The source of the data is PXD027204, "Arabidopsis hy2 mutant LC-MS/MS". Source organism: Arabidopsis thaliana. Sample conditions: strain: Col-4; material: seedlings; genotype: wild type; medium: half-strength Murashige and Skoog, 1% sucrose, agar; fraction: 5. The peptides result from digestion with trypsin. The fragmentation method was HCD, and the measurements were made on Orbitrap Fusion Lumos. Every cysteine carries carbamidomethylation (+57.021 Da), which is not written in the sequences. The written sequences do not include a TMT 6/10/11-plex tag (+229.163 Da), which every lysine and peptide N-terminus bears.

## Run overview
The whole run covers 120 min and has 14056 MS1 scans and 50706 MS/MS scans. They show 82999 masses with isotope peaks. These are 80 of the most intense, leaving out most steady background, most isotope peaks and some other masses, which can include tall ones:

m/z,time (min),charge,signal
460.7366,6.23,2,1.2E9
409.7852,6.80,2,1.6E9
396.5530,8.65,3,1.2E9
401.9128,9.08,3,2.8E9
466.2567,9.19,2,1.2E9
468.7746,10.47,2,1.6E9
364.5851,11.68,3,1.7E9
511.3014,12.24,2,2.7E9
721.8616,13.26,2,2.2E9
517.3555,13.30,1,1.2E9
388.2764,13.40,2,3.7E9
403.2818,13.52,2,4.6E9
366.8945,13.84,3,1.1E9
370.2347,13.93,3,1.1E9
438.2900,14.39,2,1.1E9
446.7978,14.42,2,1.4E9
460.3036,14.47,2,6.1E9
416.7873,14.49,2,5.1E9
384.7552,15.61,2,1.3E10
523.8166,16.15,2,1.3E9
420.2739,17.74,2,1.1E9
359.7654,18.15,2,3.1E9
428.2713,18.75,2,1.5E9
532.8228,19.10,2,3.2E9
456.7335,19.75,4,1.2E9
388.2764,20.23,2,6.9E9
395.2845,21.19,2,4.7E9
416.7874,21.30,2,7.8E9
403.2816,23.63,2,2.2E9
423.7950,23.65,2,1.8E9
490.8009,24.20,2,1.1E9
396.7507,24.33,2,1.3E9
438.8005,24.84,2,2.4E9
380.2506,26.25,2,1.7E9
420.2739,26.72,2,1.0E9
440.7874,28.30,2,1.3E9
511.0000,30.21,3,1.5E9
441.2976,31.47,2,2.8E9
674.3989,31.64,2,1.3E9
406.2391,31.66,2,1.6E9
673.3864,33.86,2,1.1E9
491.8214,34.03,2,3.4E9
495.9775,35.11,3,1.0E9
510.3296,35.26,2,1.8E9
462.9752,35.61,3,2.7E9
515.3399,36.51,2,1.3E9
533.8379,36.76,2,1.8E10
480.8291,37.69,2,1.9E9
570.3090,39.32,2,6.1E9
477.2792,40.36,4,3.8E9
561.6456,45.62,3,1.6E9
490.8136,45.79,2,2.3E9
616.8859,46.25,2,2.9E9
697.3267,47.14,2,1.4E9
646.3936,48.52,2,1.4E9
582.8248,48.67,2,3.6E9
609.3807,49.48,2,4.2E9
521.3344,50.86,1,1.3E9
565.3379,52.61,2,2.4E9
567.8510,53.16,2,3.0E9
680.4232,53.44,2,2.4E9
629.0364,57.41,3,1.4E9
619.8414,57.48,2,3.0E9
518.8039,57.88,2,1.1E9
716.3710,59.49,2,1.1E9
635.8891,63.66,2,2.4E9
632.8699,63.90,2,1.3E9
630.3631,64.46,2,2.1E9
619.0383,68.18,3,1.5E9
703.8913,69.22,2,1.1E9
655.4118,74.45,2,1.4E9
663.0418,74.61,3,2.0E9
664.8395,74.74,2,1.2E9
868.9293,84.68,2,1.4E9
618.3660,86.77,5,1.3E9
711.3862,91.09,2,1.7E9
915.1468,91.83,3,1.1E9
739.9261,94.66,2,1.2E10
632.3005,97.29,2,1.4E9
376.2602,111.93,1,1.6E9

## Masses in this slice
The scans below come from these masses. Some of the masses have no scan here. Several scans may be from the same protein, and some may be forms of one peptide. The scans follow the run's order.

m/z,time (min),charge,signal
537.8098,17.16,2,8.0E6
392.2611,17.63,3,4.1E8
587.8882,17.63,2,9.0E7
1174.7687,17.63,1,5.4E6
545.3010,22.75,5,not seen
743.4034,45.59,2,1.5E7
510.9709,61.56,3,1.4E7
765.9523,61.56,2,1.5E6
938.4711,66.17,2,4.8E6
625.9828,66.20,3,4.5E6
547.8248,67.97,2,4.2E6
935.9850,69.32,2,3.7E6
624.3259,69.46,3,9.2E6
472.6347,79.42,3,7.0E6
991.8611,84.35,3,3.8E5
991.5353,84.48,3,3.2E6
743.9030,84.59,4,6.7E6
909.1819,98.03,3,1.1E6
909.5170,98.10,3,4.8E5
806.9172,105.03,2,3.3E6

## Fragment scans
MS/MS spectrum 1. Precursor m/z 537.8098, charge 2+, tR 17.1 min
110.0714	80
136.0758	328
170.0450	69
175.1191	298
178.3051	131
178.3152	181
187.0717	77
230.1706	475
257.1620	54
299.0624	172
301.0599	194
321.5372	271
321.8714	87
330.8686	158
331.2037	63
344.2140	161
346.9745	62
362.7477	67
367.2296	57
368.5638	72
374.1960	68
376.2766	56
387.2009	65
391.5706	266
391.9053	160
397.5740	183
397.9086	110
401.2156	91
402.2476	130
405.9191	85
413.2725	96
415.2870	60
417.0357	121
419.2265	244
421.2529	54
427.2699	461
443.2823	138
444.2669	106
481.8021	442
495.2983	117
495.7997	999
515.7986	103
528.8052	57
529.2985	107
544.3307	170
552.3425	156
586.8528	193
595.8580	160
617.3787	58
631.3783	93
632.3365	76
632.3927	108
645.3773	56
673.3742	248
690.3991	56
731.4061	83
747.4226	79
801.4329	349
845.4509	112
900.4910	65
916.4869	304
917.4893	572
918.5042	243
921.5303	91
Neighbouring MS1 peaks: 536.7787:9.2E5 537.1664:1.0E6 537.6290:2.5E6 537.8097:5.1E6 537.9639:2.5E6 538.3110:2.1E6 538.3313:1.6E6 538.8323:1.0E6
Marked peaks:
ion	m/z
y1+	175.1191
intact tag	230.1706
y2-NH3+	257.1620
b1+	344.2140
y3+	402.2476
a2+	415.2870
b2+	443.2823
precursor-H2O++	528.8052
precursor-NH3++	529.2985
b3+	544.3307
y5+	632.3365
a4+	645.3773
b4+	673.3742
y6+	731.4061
b5+	801.4329
Proposed peptide: NVTEQVR
Certainty: very high, 99%
From: Inositol hexakisphosphate and diphosphoinositol-pentakisphosphate kinase VIP1 (VIP1, F4J8C6)

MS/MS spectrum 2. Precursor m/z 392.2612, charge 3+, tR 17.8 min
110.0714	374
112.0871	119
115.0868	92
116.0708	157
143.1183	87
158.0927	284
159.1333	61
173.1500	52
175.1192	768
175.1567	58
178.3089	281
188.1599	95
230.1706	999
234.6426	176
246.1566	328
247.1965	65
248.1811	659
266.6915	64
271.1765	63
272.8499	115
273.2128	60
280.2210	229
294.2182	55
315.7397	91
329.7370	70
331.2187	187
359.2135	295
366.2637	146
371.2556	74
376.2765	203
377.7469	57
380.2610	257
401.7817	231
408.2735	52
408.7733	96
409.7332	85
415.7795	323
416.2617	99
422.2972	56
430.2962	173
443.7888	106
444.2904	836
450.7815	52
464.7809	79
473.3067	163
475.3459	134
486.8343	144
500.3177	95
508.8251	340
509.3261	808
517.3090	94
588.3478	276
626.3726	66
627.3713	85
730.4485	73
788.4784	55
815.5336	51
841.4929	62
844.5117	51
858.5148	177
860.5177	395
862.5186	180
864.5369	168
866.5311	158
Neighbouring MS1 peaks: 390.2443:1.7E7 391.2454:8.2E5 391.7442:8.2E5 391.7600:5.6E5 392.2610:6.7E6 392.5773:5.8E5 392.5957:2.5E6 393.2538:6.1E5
Marked peaks:
ion	m/z
R-NH3 immonium	112.0871
y1-NH3+	158.0927
y1+	175.1192
intact tag	230.1706
y2-NH3+	271.1765
b1++	294.2182
b2++	329.7370
b3-H2O++	371.2556
b3++	380.2610
b4++	415.7795
y4+	416.2617
b5++	444.2904
y5+	517.3090
y6+	588.3478
Proposed peptide: KATAGLR
Certainty: very high, 99%
From: Photosystem I reaction center subunit psaK, chloroplastic (PSAK, Q9SUI5)

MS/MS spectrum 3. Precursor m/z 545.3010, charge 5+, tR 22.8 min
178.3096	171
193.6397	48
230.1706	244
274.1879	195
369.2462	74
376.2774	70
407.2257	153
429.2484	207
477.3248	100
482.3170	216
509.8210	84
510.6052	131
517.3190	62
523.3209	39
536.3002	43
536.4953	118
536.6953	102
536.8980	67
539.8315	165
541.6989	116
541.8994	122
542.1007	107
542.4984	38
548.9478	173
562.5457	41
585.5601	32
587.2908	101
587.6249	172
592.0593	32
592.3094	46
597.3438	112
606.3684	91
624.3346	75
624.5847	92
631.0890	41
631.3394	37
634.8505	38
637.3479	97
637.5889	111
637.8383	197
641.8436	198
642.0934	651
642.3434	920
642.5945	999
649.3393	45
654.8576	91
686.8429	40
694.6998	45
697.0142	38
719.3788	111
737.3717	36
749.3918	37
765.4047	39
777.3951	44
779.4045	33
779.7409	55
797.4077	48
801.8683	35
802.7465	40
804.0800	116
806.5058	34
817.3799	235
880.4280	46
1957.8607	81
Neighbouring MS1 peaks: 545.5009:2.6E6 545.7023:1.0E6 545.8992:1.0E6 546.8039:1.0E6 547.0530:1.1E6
Marked peaks:
ion	m/z
b1++	193.6397
intact tag	230.1706
y1+	376.2774
b6++	407.2257
b8+++	429.2484
y2+	477.3248
y4++	482.3170
b10+++	510.6052
b3-NH3+	523.3209
y5++	539.8315
precursor-H2O^5	541.6989
precursor-NH3^5	541.8994
precursor-NH3^5 M+1	542.1007
b11+++	548.9478
b12+++	587.2908
b12+++ M+1	587.6249
y6++	597.3438
y3+	606.3684
b8-NH3++	634.8505
y10+++	637.3479
y7++	654.8576
y12+++	694.6998
y8++	719.3788
b14+++	749.3918
b10++	765.4047
y15+++	779.7409
b12++	880.4280
Proposed peptide: RPGTGDKDEDDDKETK
Certainty: very high, 99%
From: Inositol hexakisphosphate and diphosphoinositol-pentakisphosphate kinase VIP1 (VIP1, F4J8C6)

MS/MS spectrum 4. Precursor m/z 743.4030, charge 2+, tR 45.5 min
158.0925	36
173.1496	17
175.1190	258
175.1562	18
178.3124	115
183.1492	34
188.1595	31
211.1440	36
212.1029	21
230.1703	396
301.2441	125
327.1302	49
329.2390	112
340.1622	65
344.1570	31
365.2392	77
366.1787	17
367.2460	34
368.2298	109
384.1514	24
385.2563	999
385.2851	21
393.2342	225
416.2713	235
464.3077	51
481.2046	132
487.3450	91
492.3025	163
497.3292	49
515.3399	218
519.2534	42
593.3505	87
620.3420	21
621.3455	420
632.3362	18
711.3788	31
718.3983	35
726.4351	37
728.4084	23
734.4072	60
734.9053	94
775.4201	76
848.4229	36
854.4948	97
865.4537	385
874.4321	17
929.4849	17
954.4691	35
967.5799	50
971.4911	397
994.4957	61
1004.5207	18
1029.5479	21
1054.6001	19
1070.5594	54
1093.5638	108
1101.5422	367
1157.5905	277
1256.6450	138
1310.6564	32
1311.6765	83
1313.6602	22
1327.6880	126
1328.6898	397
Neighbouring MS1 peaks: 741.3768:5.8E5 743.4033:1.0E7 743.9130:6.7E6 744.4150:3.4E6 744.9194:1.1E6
Marked peaks:
ion	m/z
y1-NH3+	158.0925
y1+	175.1190
internal PI-CO	183.1492
internal PI	211.1440
internal GPG	212.1029
intact tag	230.1703
internal PGGD	327.1302
a1+	365.2392
internal PGPGG	366.1787
y3-H2O+	367.2460
y3-NH3+	368.2298
y3+	385.2563
b1+	393.2342
a2+	464.3077
internal PGPGGD	481.2046
b2+	492.3025
a3+	593.3505
b3+	621.3455
y7+	711.3788
b4+	718.3983
b5+	775.4201
y9-NH3+	848.4229
y9+	865.4537
y10+	994.4957
y11+	1093.5638
b9+	1101.5422
b11+	1311.6765
Proposed peptide: YVEPGPGGDPIR
Certainty: very high, 99%
From: Magnesium-chelatase subunit ChlH, chloroplastic (CHLH, Q9FNB0)
Likely co-fragmented peptide: VSVPNQISAGER/2 at m/z 743.42, with b2+ 416.2713, b3+ 515.3399, y5+ 519.2534, y6+ 632.3362, b5+ 726.4351, b6+ 854.4948, b7+ 967.5799, y9+ 971.4911, y10+ 1070.5594, y11+ 1157.5905

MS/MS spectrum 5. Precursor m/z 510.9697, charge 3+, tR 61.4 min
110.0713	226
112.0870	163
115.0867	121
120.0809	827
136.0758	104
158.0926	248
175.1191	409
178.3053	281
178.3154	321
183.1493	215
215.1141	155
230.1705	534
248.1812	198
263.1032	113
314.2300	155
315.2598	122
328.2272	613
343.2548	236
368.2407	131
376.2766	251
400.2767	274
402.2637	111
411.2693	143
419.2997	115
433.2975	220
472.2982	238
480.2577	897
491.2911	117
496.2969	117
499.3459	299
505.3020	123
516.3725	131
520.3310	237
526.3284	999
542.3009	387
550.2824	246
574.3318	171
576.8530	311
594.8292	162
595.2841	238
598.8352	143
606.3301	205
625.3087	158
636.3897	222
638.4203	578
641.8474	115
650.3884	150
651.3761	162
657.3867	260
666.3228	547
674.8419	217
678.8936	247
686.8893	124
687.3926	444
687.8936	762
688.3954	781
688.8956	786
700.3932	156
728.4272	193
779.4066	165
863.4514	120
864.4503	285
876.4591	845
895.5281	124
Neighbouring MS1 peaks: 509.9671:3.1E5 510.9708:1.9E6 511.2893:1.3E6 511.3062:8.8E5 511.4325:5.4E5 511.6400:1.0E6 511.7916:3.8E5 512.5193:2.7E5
Marked peaks:
ion	m/z
R-NH3 immonium	112.0870
F immonium	120.0809
y1-NH3+	158.0926
y1+	175.1191
y2-NH3+	215.1141
intact tag	230.1705
a1+	315.2598
b4++	328.2272
b1+	343.2548
b5-NH3++	368.2407
b2+	400.2767
b6++	433.2975
y4+	480.2577
b3+	499.3459
b8++	526.3284
b9++	576.8530
y11++	594.8292
y5+	595.2841
b4-NH3+	638.4203
b10++	650.3884
y6+	666.3228
b11++	678.8936
y7+	779.4066
y8+	876.4591
Proposed peptide: IGVRPIADTFGR
Certainty: very high, 99%
From: Magnesium-chelatase subunit ChlH, chloroplastic (CHLH, Q9FNB0)

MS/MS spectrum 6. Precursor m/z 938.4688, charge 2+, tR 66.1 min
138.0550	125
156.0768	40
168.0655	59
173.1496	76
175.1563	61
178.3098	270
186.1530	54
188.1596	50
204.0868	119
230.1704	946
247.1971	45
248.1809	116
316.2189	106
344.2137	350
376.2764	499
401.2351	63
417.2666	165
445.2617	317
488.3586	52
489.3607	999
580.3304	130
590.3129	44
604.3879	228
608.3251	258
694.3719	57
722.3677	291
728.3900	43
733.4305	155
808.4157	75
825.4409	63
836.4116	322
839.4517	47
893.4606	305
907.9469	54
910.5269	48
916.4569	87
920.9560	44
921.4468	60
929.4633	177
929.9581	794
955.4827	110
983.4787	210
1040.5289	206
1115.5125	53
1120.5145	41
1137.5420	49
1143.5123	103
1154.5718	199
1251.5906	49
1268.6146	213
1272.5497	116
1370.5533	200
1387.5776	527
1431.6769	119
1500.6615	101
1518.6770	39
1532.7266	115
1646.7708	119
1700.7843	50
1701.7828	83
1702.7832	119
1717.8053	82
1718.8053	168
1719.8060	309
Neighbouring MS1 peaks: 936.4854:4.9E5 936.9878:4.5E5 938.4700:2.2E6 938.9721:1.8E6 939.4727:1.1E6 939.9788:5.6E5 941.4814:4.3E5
Marked peaks:
ion	m/z
intact tag	230.1704
a1+	316.2189
b1+	344.2137
y1+	376.2764
a2+	417.2666
b2+	445.2617
y2+	489.3607
a3+	580.3304
b3-H2O+	590.3129
y3+	604.3879
b3+	608.3251
a4+	694.3719
b4+	722.3677
y4+	733.4305
a5+	808.4157
b5+	836.4116
y5+	893.4606
precursor-H2O++	929.4633
precursor-NH3++	929.9581
a6+	955.4827
b6+	983.4787
y6+	1040.5289
a7+	1115.5125
y7-NH3+	1137.5420
b7+	1143.5123
y7+	1154.5718
y8-NH3+	1251.5906
y8+	1268.6146
b8+	1272.5497
b9-NH3+	1370.5533
b9+	1387.5776
y9+	1431.6769
b10+	1500.6615
y10+	1532.7266
Proposed peptide: NTYNNFCEDLK
Certainty: very high, 99%
From: Magnesium-chelatase subunit ChlH, chloroplastic (CHLH, Q9FNB0)

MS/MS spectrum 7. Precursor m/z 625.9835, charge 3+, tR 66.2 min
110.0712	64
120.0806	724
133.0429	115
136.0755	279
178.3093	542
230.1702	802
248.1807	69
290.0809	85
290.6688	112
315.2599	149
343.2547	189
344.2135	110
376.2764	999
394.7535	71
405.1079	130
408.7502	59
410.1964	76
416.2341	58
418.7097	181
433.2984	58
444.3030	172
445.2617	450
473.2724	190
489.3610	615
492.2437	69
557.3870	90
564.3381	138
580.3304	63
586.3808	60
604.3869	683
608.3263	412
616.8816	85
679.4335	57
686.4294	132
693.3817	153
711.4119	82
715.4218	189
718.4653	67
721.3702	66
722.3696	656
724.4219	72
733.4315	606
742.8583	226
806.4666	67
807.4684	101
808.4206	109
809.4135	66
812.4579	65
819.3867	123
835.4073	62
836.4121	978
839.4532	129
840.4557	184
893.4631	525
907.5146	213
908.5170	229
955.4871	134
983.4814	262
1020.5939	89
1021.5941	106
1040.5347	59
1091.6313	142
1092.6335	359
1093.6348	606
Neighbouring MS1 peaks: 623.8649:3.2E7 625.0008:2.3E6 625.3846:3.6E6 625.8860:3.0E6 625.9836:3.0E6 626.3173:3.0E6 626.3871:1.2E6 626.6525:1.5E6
Same neutral mass as scan 6, in a different charge state and at about the same time. Recurring here: that scan's b5+, b6+, y1+, y2+, y3+, y4+, y5+ and y6+.
Marked peaks:
ion	m/z
F immonium	120.0806
C(cam) immonium	133.0429
Y immonium	136.0755
intact tag	230.1702
internal CE	290.0809
b1+	344.2135
y1+	376.2764
internal CED	405.1079
b2+	445.2617
y2+	489.3610
a3+	580.3304
y3-H2O+	586.3808
y3+	604.3869
b3+	608.3263
y4-H2O+	715.4218
b4+	722.3696
y4+	733.4315
a5+	808.4206
b5-NH3+	819.3867
b5+	836.4121
y5+	893.4631
a6+	955.4871
b6+	983.4814
y6+	1040.5347
Proposed peptide: NTYNNFCEDLK
Certainty: very high, 99%
From: Magnesium-chelatase subunit ChlH, chloroplastic (CHLH, Q9FNB0)

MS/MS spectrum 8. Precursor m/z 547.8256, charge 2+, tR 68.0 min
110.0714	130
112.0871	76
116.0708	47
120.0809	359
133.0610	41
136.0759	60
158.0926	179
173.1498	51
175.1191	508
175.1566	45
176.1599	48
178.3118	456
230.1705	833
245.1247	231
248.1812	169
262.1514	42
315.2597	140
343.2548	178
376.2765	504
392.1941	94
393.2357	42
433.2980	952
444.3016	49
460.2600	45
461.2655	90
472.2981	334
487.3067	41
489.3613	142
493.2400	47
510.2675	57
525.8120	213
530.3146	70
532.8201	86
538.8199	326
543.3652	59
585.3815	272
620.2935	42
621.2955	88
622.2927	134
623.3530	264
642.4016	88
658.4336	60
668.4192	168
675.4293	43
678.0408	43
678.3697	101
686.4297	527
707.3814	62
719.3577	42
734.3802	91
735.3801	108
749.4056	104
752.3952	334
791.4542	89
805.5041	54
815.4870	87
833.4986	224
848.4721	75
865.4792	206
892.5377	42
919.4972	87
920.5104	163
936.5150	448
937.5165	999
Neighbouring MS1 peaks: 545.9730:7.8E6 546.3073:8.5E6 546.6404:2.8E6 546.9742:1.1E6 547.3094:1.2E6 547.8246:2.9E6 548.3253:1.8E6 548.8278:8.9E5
Marked peaks:
ion	m/z
R-NH3 immonium	112.0871
F immonium	120.0809
y1-NH3+	158.0926
y1+	175.1191
intact tag	230.1705
y2-NH3+	245.1247
y2+	262.1514
a1+	315.2597
b1+	343.2548
y3-NH3+	392.1941
a2+	444.3016
b2+	472.2981
y4-NH3+	493.2400
y4+	510.2675
precursor-H2O++	538.8199
b3+	585.3815
y5+	623.3530
a4+	658.4336
b4-H2O+	668.4192
b4+	686.4297
y6-H2O+	734.3802
y6+	752.3952
a5+	805.5041
b5-H2O+	815.4870
b5+	833.4986
Proposed peptide: IELTFSR
Certainty: very high, 99%
From: Inositol hexakisphosphate and diphosphoinositol-pentakisphosphate kinase VIP1 (VIP1, F4J8C6) (or a close relative)

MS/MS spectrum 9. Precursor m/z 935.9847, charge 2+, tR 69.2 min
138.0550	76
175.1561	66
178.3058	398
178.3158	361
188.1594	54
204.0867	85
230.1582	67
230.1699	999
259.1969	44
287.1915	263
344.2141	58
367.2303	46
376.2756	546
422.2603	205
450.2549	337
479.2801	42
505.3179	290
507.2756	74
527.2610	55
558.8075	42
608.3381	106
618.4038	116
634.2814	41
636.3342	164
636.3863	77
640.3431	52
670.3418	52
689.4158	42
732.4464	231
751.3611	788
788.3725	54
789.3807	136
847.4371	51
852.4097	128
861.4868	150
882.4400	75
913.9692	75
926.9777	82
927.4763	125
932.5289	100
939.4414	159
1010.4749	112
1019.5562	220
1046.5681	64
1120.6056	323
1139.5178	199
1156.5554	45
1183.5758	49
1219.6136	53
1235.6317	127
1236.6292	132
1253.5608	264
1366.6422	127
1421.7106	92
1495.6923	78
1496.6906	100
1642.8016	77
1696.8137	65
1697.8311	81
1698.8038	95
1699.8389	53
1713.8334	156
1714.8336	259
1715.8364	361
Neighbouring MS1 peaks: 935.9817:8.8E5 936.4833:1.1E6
Marked peaks:
ion	m/z
intact tag	230.1699
a1+	259.1969
b1+	287.1915
y1+	376.2756
a2+	422.2603
b2+	450.2549
y2+	505.3179
a3+	608.3381
y3+	618.4038
b3+	636.3342
y4+	732.4464
b4+	751.3611
b5+	852.4097
y5+	861.4868
precursor-H2O++	926.9777
precursor-NH3++	927.4763
y6+	932.5289
b6+	939.4414
b7+	1010.4749
y7+	1019.5562
y8+	1120.6056
b8+	1139.5178
y9+	1235.6317
y9+ M+1	1236.6292
b9+	1253.5608
b10+	1366.6422
y10+	1421.7106
b11+	1495.6923
b11+ M+1	1496.6906
Proposed peptide: GYWDTSAENIEK
Certainty: very high, 99%
From: Magnesium-chelatase subunit ChlH, chloroplastic (CHLH, Q9FNB0)

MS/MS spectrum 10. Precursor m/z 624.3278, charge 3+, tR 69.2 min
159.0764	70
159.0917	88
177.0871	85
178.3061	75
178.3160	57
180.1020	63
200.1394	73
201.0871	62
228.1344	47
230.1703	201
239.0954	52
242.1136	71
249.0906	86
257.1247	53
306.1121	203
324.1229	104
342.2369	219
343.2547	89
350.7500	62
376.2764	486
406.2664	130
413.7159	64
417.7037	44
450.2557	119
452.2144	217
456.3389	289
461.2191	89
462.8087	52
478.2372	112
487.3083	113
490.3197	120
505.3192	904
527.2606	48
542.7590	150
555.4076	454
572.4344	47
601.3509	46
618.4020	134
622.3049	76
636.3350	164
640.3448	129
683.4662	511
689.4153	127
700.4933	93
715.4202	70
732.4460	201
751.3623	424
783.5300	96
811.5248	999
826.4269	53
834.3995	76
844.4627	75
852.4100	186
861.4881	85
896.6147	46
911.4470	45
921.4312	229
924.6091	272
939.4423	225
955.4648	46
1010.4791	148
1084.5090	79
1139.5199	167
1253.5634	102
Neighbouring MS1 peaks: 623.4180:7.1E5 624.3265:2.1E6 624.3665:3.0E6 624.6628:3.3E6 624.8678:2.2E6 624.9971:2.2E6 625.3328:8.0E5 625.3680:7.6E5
Same neutral mass as scan 9, at another charge and at about the same time. Recurring here: that scan's b7+, b8+, b9+, y1+, y2+, y3+, y4+ and y5+.
Marked peaks:
ion	m/z
W immonium	159.0917
intact tag	230.1703
y1+	376.2764
b2+	450.2557
y2-H2O+	487.3083
y2+	505.3192
y3+	618.4020
b3+	636.3350
y4-NH3+	715.4202
y4+	732.4460
b4+	751.3623
b5-H2O+	834.3995
y5-NH3+	844.4627
b5+	852.4100
y5+	861.4881
a6+	911.4470
b6-H2O+	921.4312
b6+	939.4423
b7+	1010.4791
b8+	1139.5199
b9+	1253.5634
Proposed peptide: GYWDTSAENIEK
Certainty: very high, 99%
From: Magnesium-chelatase subunit ChlH, chloroplastic (CHLH, Q9FNB0)
Likely co-fragmented peptide: HCLWEEVAQNK/3 at m/z 624.67, with y2+ 490.3197, b2+ 527.2606, b3+ 640.3448, y4+ 689.4153, b4+ 826.4269, b5+ 955.4648, b6+ 1084.5090

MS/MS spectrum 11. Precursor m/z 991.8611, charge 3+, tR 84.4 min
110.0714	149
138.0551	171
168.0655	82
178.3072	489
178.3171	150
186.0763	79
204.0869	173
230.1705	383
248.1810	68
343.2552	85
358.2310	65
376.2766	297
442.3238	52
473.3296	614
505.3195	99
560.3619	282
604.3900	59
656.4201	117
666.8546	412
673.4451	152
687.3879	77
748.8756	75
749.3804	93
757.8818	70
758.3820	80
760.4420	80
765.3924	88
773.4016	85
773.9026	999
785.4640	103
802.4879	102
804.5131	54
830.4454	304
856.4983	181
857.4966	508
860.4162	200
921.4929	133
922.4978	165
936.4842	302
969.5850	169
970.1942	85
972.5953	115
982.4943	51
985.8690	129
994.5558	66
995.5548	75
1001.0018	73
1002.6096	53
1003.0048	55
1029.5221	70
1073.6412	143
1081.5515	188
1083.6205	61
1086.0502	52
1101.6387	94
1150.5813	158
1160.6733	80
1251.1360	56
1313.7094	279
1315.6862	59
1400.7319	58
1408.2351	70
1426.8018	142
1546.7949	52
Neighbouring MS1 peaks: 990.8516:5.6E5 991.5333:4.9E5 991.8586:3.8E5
Marked peaks:
ion	m/z
intact tag	230.1705
b1+	358.2310
y1+	376.2766
y2+	473.3296
y3+	560.3619
y4-NH3+	656.4201
b7++	666.8546
y4+	673.4451
internal DKDV	687.3879
b9-NH3++	765.3924
b9++	773.9026
y5-NH3+	785.4640
y5+	802.4879
b10++	830.4454
b5+	860.4162
b12++	936.4842
y7+	972.5953
precursor-NH3+++	985.8690
b13++	1001.0018
b14++	1029.5221
y8-H2O+	1083.6205
b15++	1086.0502
y8+	1101.6387
b16++	1150.5813
y10+	1313.7094
b7-NH3+	1315.6862
y11+	1426.8018
b9+	1546.7949
Proposed peptide: QCNLDKDVDLPDEGLELSPK picked at isotope +1
Certainty: high, 90%
From: Magnesium-chelatase subunit ChlH, chloroplastic (CHLH, Q9FNB0)

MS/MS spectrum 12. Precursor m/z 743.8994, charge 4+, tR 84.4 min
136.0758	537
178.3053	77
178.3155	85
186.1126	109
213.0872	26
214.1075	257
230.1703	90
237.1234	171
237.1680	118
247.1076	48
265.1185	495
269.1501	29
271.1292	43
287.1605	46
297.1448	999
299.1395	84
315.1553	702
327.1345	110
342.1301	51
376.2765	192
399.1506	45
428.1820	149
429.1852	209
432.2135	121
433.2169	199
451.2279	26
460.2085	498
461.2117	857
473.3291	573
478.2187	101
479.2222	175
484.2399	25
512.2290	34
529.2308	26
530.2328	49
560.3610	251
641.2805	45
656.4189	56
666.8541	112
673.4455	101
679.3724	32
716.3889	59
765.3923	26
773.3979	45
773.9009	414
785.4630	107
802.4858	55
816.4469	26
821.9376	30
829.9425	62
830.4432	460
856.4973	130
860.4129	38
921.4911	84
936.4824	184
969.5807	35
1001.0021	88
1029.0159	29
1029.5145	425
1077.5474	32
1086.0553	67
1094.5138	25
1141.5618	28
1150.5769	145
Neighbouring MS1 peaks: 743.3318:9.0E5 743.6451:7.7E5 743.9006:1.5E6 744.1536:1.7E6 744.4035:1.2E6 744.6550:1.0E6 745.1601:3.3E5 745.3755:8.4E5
Marked peaks:
ion	m/z
intact tag	230.1703
y2++	237.1680
internal PDE	342.1301
y1+	376.2765
internal PDEG	399.1506
y2+	473.3291
y3+	560.3610
internal PDEGLE	641.2805
y4-NH3+	656.4189
b7++	666.8541
y4+	673.4455
b8++	716.3889
b9-NH3++	765.3923
b9++	773.9009
y5-NH3+	785.4630
y5+	802.4858
b10-NH3++	821.9376
b10++	830.4432
b5+	860.4129
b12++	936.4824
b13++	1001.0021
b14++	1029.5145
b15-NH3++	1077.5474
b15++	1086.0553
b16++	1150.5769
Proposed peptide: QCNLDKDVDLPDEGLELSPK
Certainty: high, 90%
From: Magnesium-chelatase subunit ChlH, chloroplastic (CHLH, Q9FNB0)

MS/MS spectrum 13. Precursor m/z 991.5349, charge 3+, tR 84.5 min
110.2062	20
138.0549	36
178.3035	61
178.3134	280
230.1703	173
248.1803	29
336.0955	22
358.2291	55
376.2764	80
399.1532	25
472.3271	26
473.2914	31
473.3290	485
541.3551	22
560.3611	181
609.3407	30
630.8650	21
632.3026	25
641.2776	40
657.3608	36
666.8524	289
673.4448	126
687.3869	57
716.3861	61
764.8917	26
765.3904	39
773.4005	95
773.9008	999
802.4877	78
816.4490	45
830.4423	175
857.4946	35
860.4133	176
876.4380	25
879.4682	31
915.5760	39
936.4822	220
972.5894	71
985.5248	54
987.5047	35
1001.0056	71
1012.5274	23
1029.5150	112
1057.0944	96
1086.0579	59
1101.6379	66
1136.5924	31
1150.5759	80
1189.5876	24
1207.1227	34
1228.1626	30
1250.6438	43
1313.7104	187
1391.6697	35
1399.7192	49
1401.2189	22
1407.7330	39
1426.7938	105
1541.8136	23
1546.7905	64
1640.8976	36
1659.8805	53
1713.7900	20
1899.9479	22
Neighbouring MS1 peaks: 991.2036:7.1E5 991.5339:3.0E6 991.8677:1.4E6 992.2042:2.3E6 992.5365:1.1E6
Same neutral mass as scan 12, at another charge and at about the same time. Recurring here: that scan's b14++, b15++, b16++, y1+, y2+, y3+, y4+ and y5+.
Marked peaks:
ion	m/z
intact tag	230.1703
b1+	358.2291
y1+	376.2764
internal PDEG	399.1532
internal DK	473.2914
y2+	473.3290
y3+	560.3611
b6++	609.3407
b3+	632.3026
internal PDEGLE	641.2776
y10++	657.3608
b7++	666.8524
y4+	673.4448
internal DKDV	687.3869
b8++	716.3861
b9-H2O++	764.8917
b9-NH3++	765.3904
b9++	773.9008
y5+	802.4877
b10++	830.4423
b5+	860.4133
y6+	915.5760
b12++	936.4822
y7+	972.5894
precursor-H2O+++	985.5248
b13++	1001.0056
b14++	1029.5150
y15++	1057.0944
b15++	1086.0579
y8+	1101.6379
b16++	1150.5759
b17++	1207.1227
y18++	1228.1626
b18++	1250.6438
y10+	1313.7104
y11+	1426.7938
y12+	1541.8136
b9+	1546.7905
y13+	1640.8976
b10+	1659.8805
Proposed peptide: QCNLDKDVDLPDEGLELSPK
Certainty: very high, 99%
From: Magnesium-chelatase subunit ChlH, chloroplastic (CHLH, Q9FNB0)

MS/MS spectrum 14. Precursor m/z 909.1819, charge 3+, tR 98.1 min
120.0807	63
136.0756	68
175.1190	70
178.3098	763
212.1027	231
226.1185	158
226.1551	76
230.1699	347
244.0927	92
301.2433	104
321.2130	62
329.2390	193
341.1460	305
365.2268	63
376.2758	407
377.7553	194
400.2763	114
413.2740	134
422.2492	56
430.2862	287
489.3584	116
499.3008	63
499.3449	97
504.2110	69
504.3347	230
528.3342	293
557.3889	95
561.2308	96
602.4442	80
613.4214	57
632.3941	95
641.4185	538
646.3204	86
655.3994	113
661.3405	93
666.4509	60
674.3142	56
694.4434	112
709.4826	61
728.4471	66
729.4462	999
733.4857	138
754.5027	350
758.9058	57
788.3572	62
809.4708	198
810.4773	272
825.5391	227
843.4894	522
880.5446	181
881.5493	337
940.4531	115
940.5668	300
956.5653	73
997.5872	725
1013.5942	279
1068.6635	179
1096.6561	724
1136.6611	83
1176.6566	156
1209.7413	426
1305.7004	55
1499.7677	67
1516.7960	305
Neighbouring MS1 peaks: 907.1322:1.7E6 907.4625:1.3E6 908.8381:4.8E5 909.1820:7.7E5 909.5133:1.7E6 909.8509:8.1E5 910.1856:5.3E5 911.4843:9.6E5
Marked peaks:
ion	m/z
Y immonium	136.0756
internal PN	212.1027
internal PQ	226.1185
intact tag	230.1699
internal NE	244.0927
a1+	301.2433
b1+	329.2390
internal PNE	341.1460
y4++	365.2268
y1+	376.2758
b2+	400.2763
y5++	422.2492
internal PNEY	504.2110
y2+	504.3347
b3+	528.3342
internal PNEYG	561.2308
a4+	613.4214
y3+	632.3941
b4+	641.4185
internal PNEYGI	674.3142
y4+	729.4462
b5+	754.5027
y11++	758.9058
b6+	825.5391
y5+	843.4894
b7+	940.5668
y6+	956.5653
b8+	997.5872
y7+	1013.5942
a9+	1068.6635
b9+	1096.6561
y8+	1176.6566
b10+	1209.7413
y9+	1305.7004
y11-NH3+	1499.7677
y11+	1516.7960
Proposed peptide: VAQLLADGVIPNEYGINPQQK
Certainty: very high, 99%
From: Inositol hexakisphosphate and diphosphoinositol-pentakisphosphate kinase VIP1 (VIP1, F4J8C6) (or a close relative)

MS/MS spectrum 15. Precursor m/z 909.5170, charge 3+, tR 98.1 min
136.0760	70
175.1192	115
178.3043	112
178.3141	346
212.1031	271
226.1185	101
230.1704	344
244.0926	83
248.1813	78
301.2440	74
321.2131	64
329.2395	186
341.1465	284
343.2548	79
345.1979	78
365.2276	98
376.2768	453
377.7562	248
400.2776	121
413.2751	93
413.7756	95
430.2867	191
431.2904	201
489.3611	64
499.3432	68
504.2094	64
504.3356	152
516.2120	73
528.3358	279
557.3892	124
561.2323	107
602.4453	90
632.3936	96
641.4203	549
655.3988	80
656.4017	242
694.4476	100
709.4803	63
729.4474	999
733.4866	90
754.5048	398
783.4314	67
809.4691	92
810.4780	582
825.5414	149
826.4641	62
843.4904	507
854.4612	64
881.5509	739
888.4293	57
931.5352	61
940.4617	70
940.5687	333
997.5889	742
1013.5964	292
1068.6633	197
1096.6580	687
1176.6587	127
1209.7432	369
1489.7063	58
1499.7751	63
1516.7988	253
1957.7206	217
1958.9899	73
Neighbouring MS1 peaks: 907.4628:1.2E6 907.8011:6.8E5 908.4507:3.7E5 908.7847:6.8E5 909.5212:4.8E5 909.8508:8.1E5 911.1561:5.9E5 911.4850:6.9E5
Marked peaks:
ion	m/z
Y immonium	136.0760
internal PN	212.1031
internal PQ	226.1185
intact tag	230.1704
internal NE	244.0926
a1+	301.2440
b1+	329.2395
internal PNE	341.1465
y4++	365.2276
y1+	376.2768
b2+	400.2776
internal PNEY	504.2094
y2+	504.3356
b3+	528.3358
internal PNEYG	561.2323
y3+	632.3936
b4+	641.4203
y4+	729.4474
b5+	754.5048
b6+	825.5414
y5-NH3+	826.4641
y5+	843.4904
b7+	940.5687
b8+	997.5889
y7+	1013.5964
a9+	1068.6633
b9+	1096.6580
y8+	1176.6587
b10+	1209.7432
y11-NH3+	1499.7751
y11+	1516.7988
Proposed peptide: VAQLLADGVIPNEYGINPQQK picked at isotope +1
Certainty: very high, 99%
From: Inositol hexakisphosphate and diphosphoinositol-pentakisphosphate kinase VIP1 (VIP1, F4J8C6) (or a close relative)

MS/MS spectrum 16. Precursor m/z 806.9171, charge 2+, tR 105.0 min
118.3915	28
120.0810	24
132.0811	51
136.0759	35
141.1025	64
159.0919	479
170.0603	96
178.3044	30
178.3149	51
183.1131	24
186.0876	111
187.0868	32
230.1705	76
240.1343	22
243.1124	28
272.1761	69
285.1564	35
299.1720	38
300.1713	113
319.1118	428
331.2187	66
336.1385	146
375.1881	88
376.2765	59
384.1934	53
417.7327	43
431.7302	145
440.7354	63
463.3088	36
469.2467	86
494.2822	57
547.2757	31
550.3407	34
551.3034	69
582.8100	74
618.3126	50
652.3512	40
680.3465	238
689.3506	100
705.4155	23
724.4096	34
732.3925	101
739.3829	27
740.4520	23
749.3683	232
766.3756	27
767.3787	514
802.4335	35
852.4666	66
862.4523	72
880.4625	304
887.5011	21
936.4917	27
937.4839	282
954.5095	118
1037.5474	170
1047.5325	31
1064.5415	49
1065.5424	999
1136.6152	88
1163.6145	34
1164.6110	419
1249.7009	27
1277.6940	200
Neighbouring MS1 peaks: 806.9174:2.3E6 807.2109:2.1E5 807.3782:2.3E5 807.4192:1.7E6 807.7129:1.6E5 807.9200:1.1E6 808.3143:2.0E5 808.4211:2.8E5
Marked peaks:
ion	m/z
Y immonium	136.0759
W immonium	159.0919
internal GQ	186.0876
intact tag	230.1705
internal LW-CO	272.1761
internal GQV	285.1564
internal LGQ	299.1720
internal LW	300.1713
b1+	331.2187
y2+	336.1385
b2+	494.2822
b3+	551.3034
a4+	652.3512
b4+	680.3465
a5+	739.3829
b5-H2O+	749.3683
b5+	767.3787
a6+	852.4666
b6-H2O+	862.4523
b6+	880.4625
b7+	937.4839
a8+	1037.5474
b8-H2O+	1047.5325
b8+	1065.5424
a9+	1136.6152
b9+	1164.6110
a10+	1249.7009
b10+	1277.6940
Proposed peptide: TYGESLGQVLWM
Certainty: very high, 99%
From: Magnesium-chelatase subunit ChlH, chloroplastic (CHLH, Q9FNB0)

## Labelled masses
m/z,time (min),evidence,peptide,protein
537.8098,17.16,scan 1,NVTEQVR,VIP1
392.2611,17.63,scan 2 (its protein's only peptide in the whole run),KATAGLR,PSAK (rests on one peptide)
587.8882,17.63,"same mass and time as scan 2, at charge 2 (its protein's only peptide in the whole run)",KATAGLR,PSAK (rests on one peptide)
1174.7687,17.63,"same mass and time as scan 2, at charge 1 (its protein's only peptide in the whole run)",KATAGLR,PSAK (rests on one peptide)
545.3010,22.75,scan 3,RPGTGDKDEDDDKETK,VIP1
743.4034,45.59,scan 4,YVEPGPGGDPIR,CHLH
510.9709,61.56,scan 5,IGVRPIADTFGR,CHLH
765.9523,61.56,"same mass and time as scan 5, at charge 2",IGVRPIADTFGR,CHLH
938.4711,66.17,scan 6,NTYNNFCEDLK,CHLH
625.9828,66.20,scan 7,NTYNNFCEDLK,CHLH
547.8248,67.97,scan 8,IELTFSR,VIP1 (or a close relative)
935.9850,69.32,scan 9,GYWDTSAENIEK,CHLH
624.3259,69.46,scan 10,GYWDTSAENIEK,CHLH
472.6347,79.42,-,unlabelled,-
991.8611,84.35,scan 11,QCNLDKDVDLPDEGLELSPK picked at isotope +1,CHLH
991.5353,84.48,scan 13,QCNLDKDVDLPDEGLELSPK,CHLH
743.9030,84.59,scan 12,QCNLDKDVDLPDEGLELSPK,CHLH
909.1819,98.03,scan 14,VAQLLADGVIPNEYGINPQQK,VIP1 (or a close relative)
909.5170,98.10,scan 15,VAQLLADGVIPNEYGINPQQK picked at isotope +1,VIP1 (or a close relative)
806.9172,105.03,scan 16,TYGESLGQVLWM,CHLH

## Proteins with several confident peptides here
- Scans 1, 3, 8, 14 and 15: 4 peptides of Inositol hexakisphosphate and diphosphoinositol-pentakisphosphate kinase VIP1 (VIP1, F4J8C6). These scans cover residues 648-654, 756-776, 841-856 and 948-954 of its 1050 residues. 2 of the peptides could also come from a close relative.
- Scans 4, 5, 6, 7, 9, 10, 11, 12, 13 and 16: 6 peptides of Magnesium-chelatase subunit ChlH, chloroplastic (CHLH, Q9FNB0). These scans cover residues 123-133, 768-787, 966-977, 1040-1063 and 1353-1364 of its 1381 residues.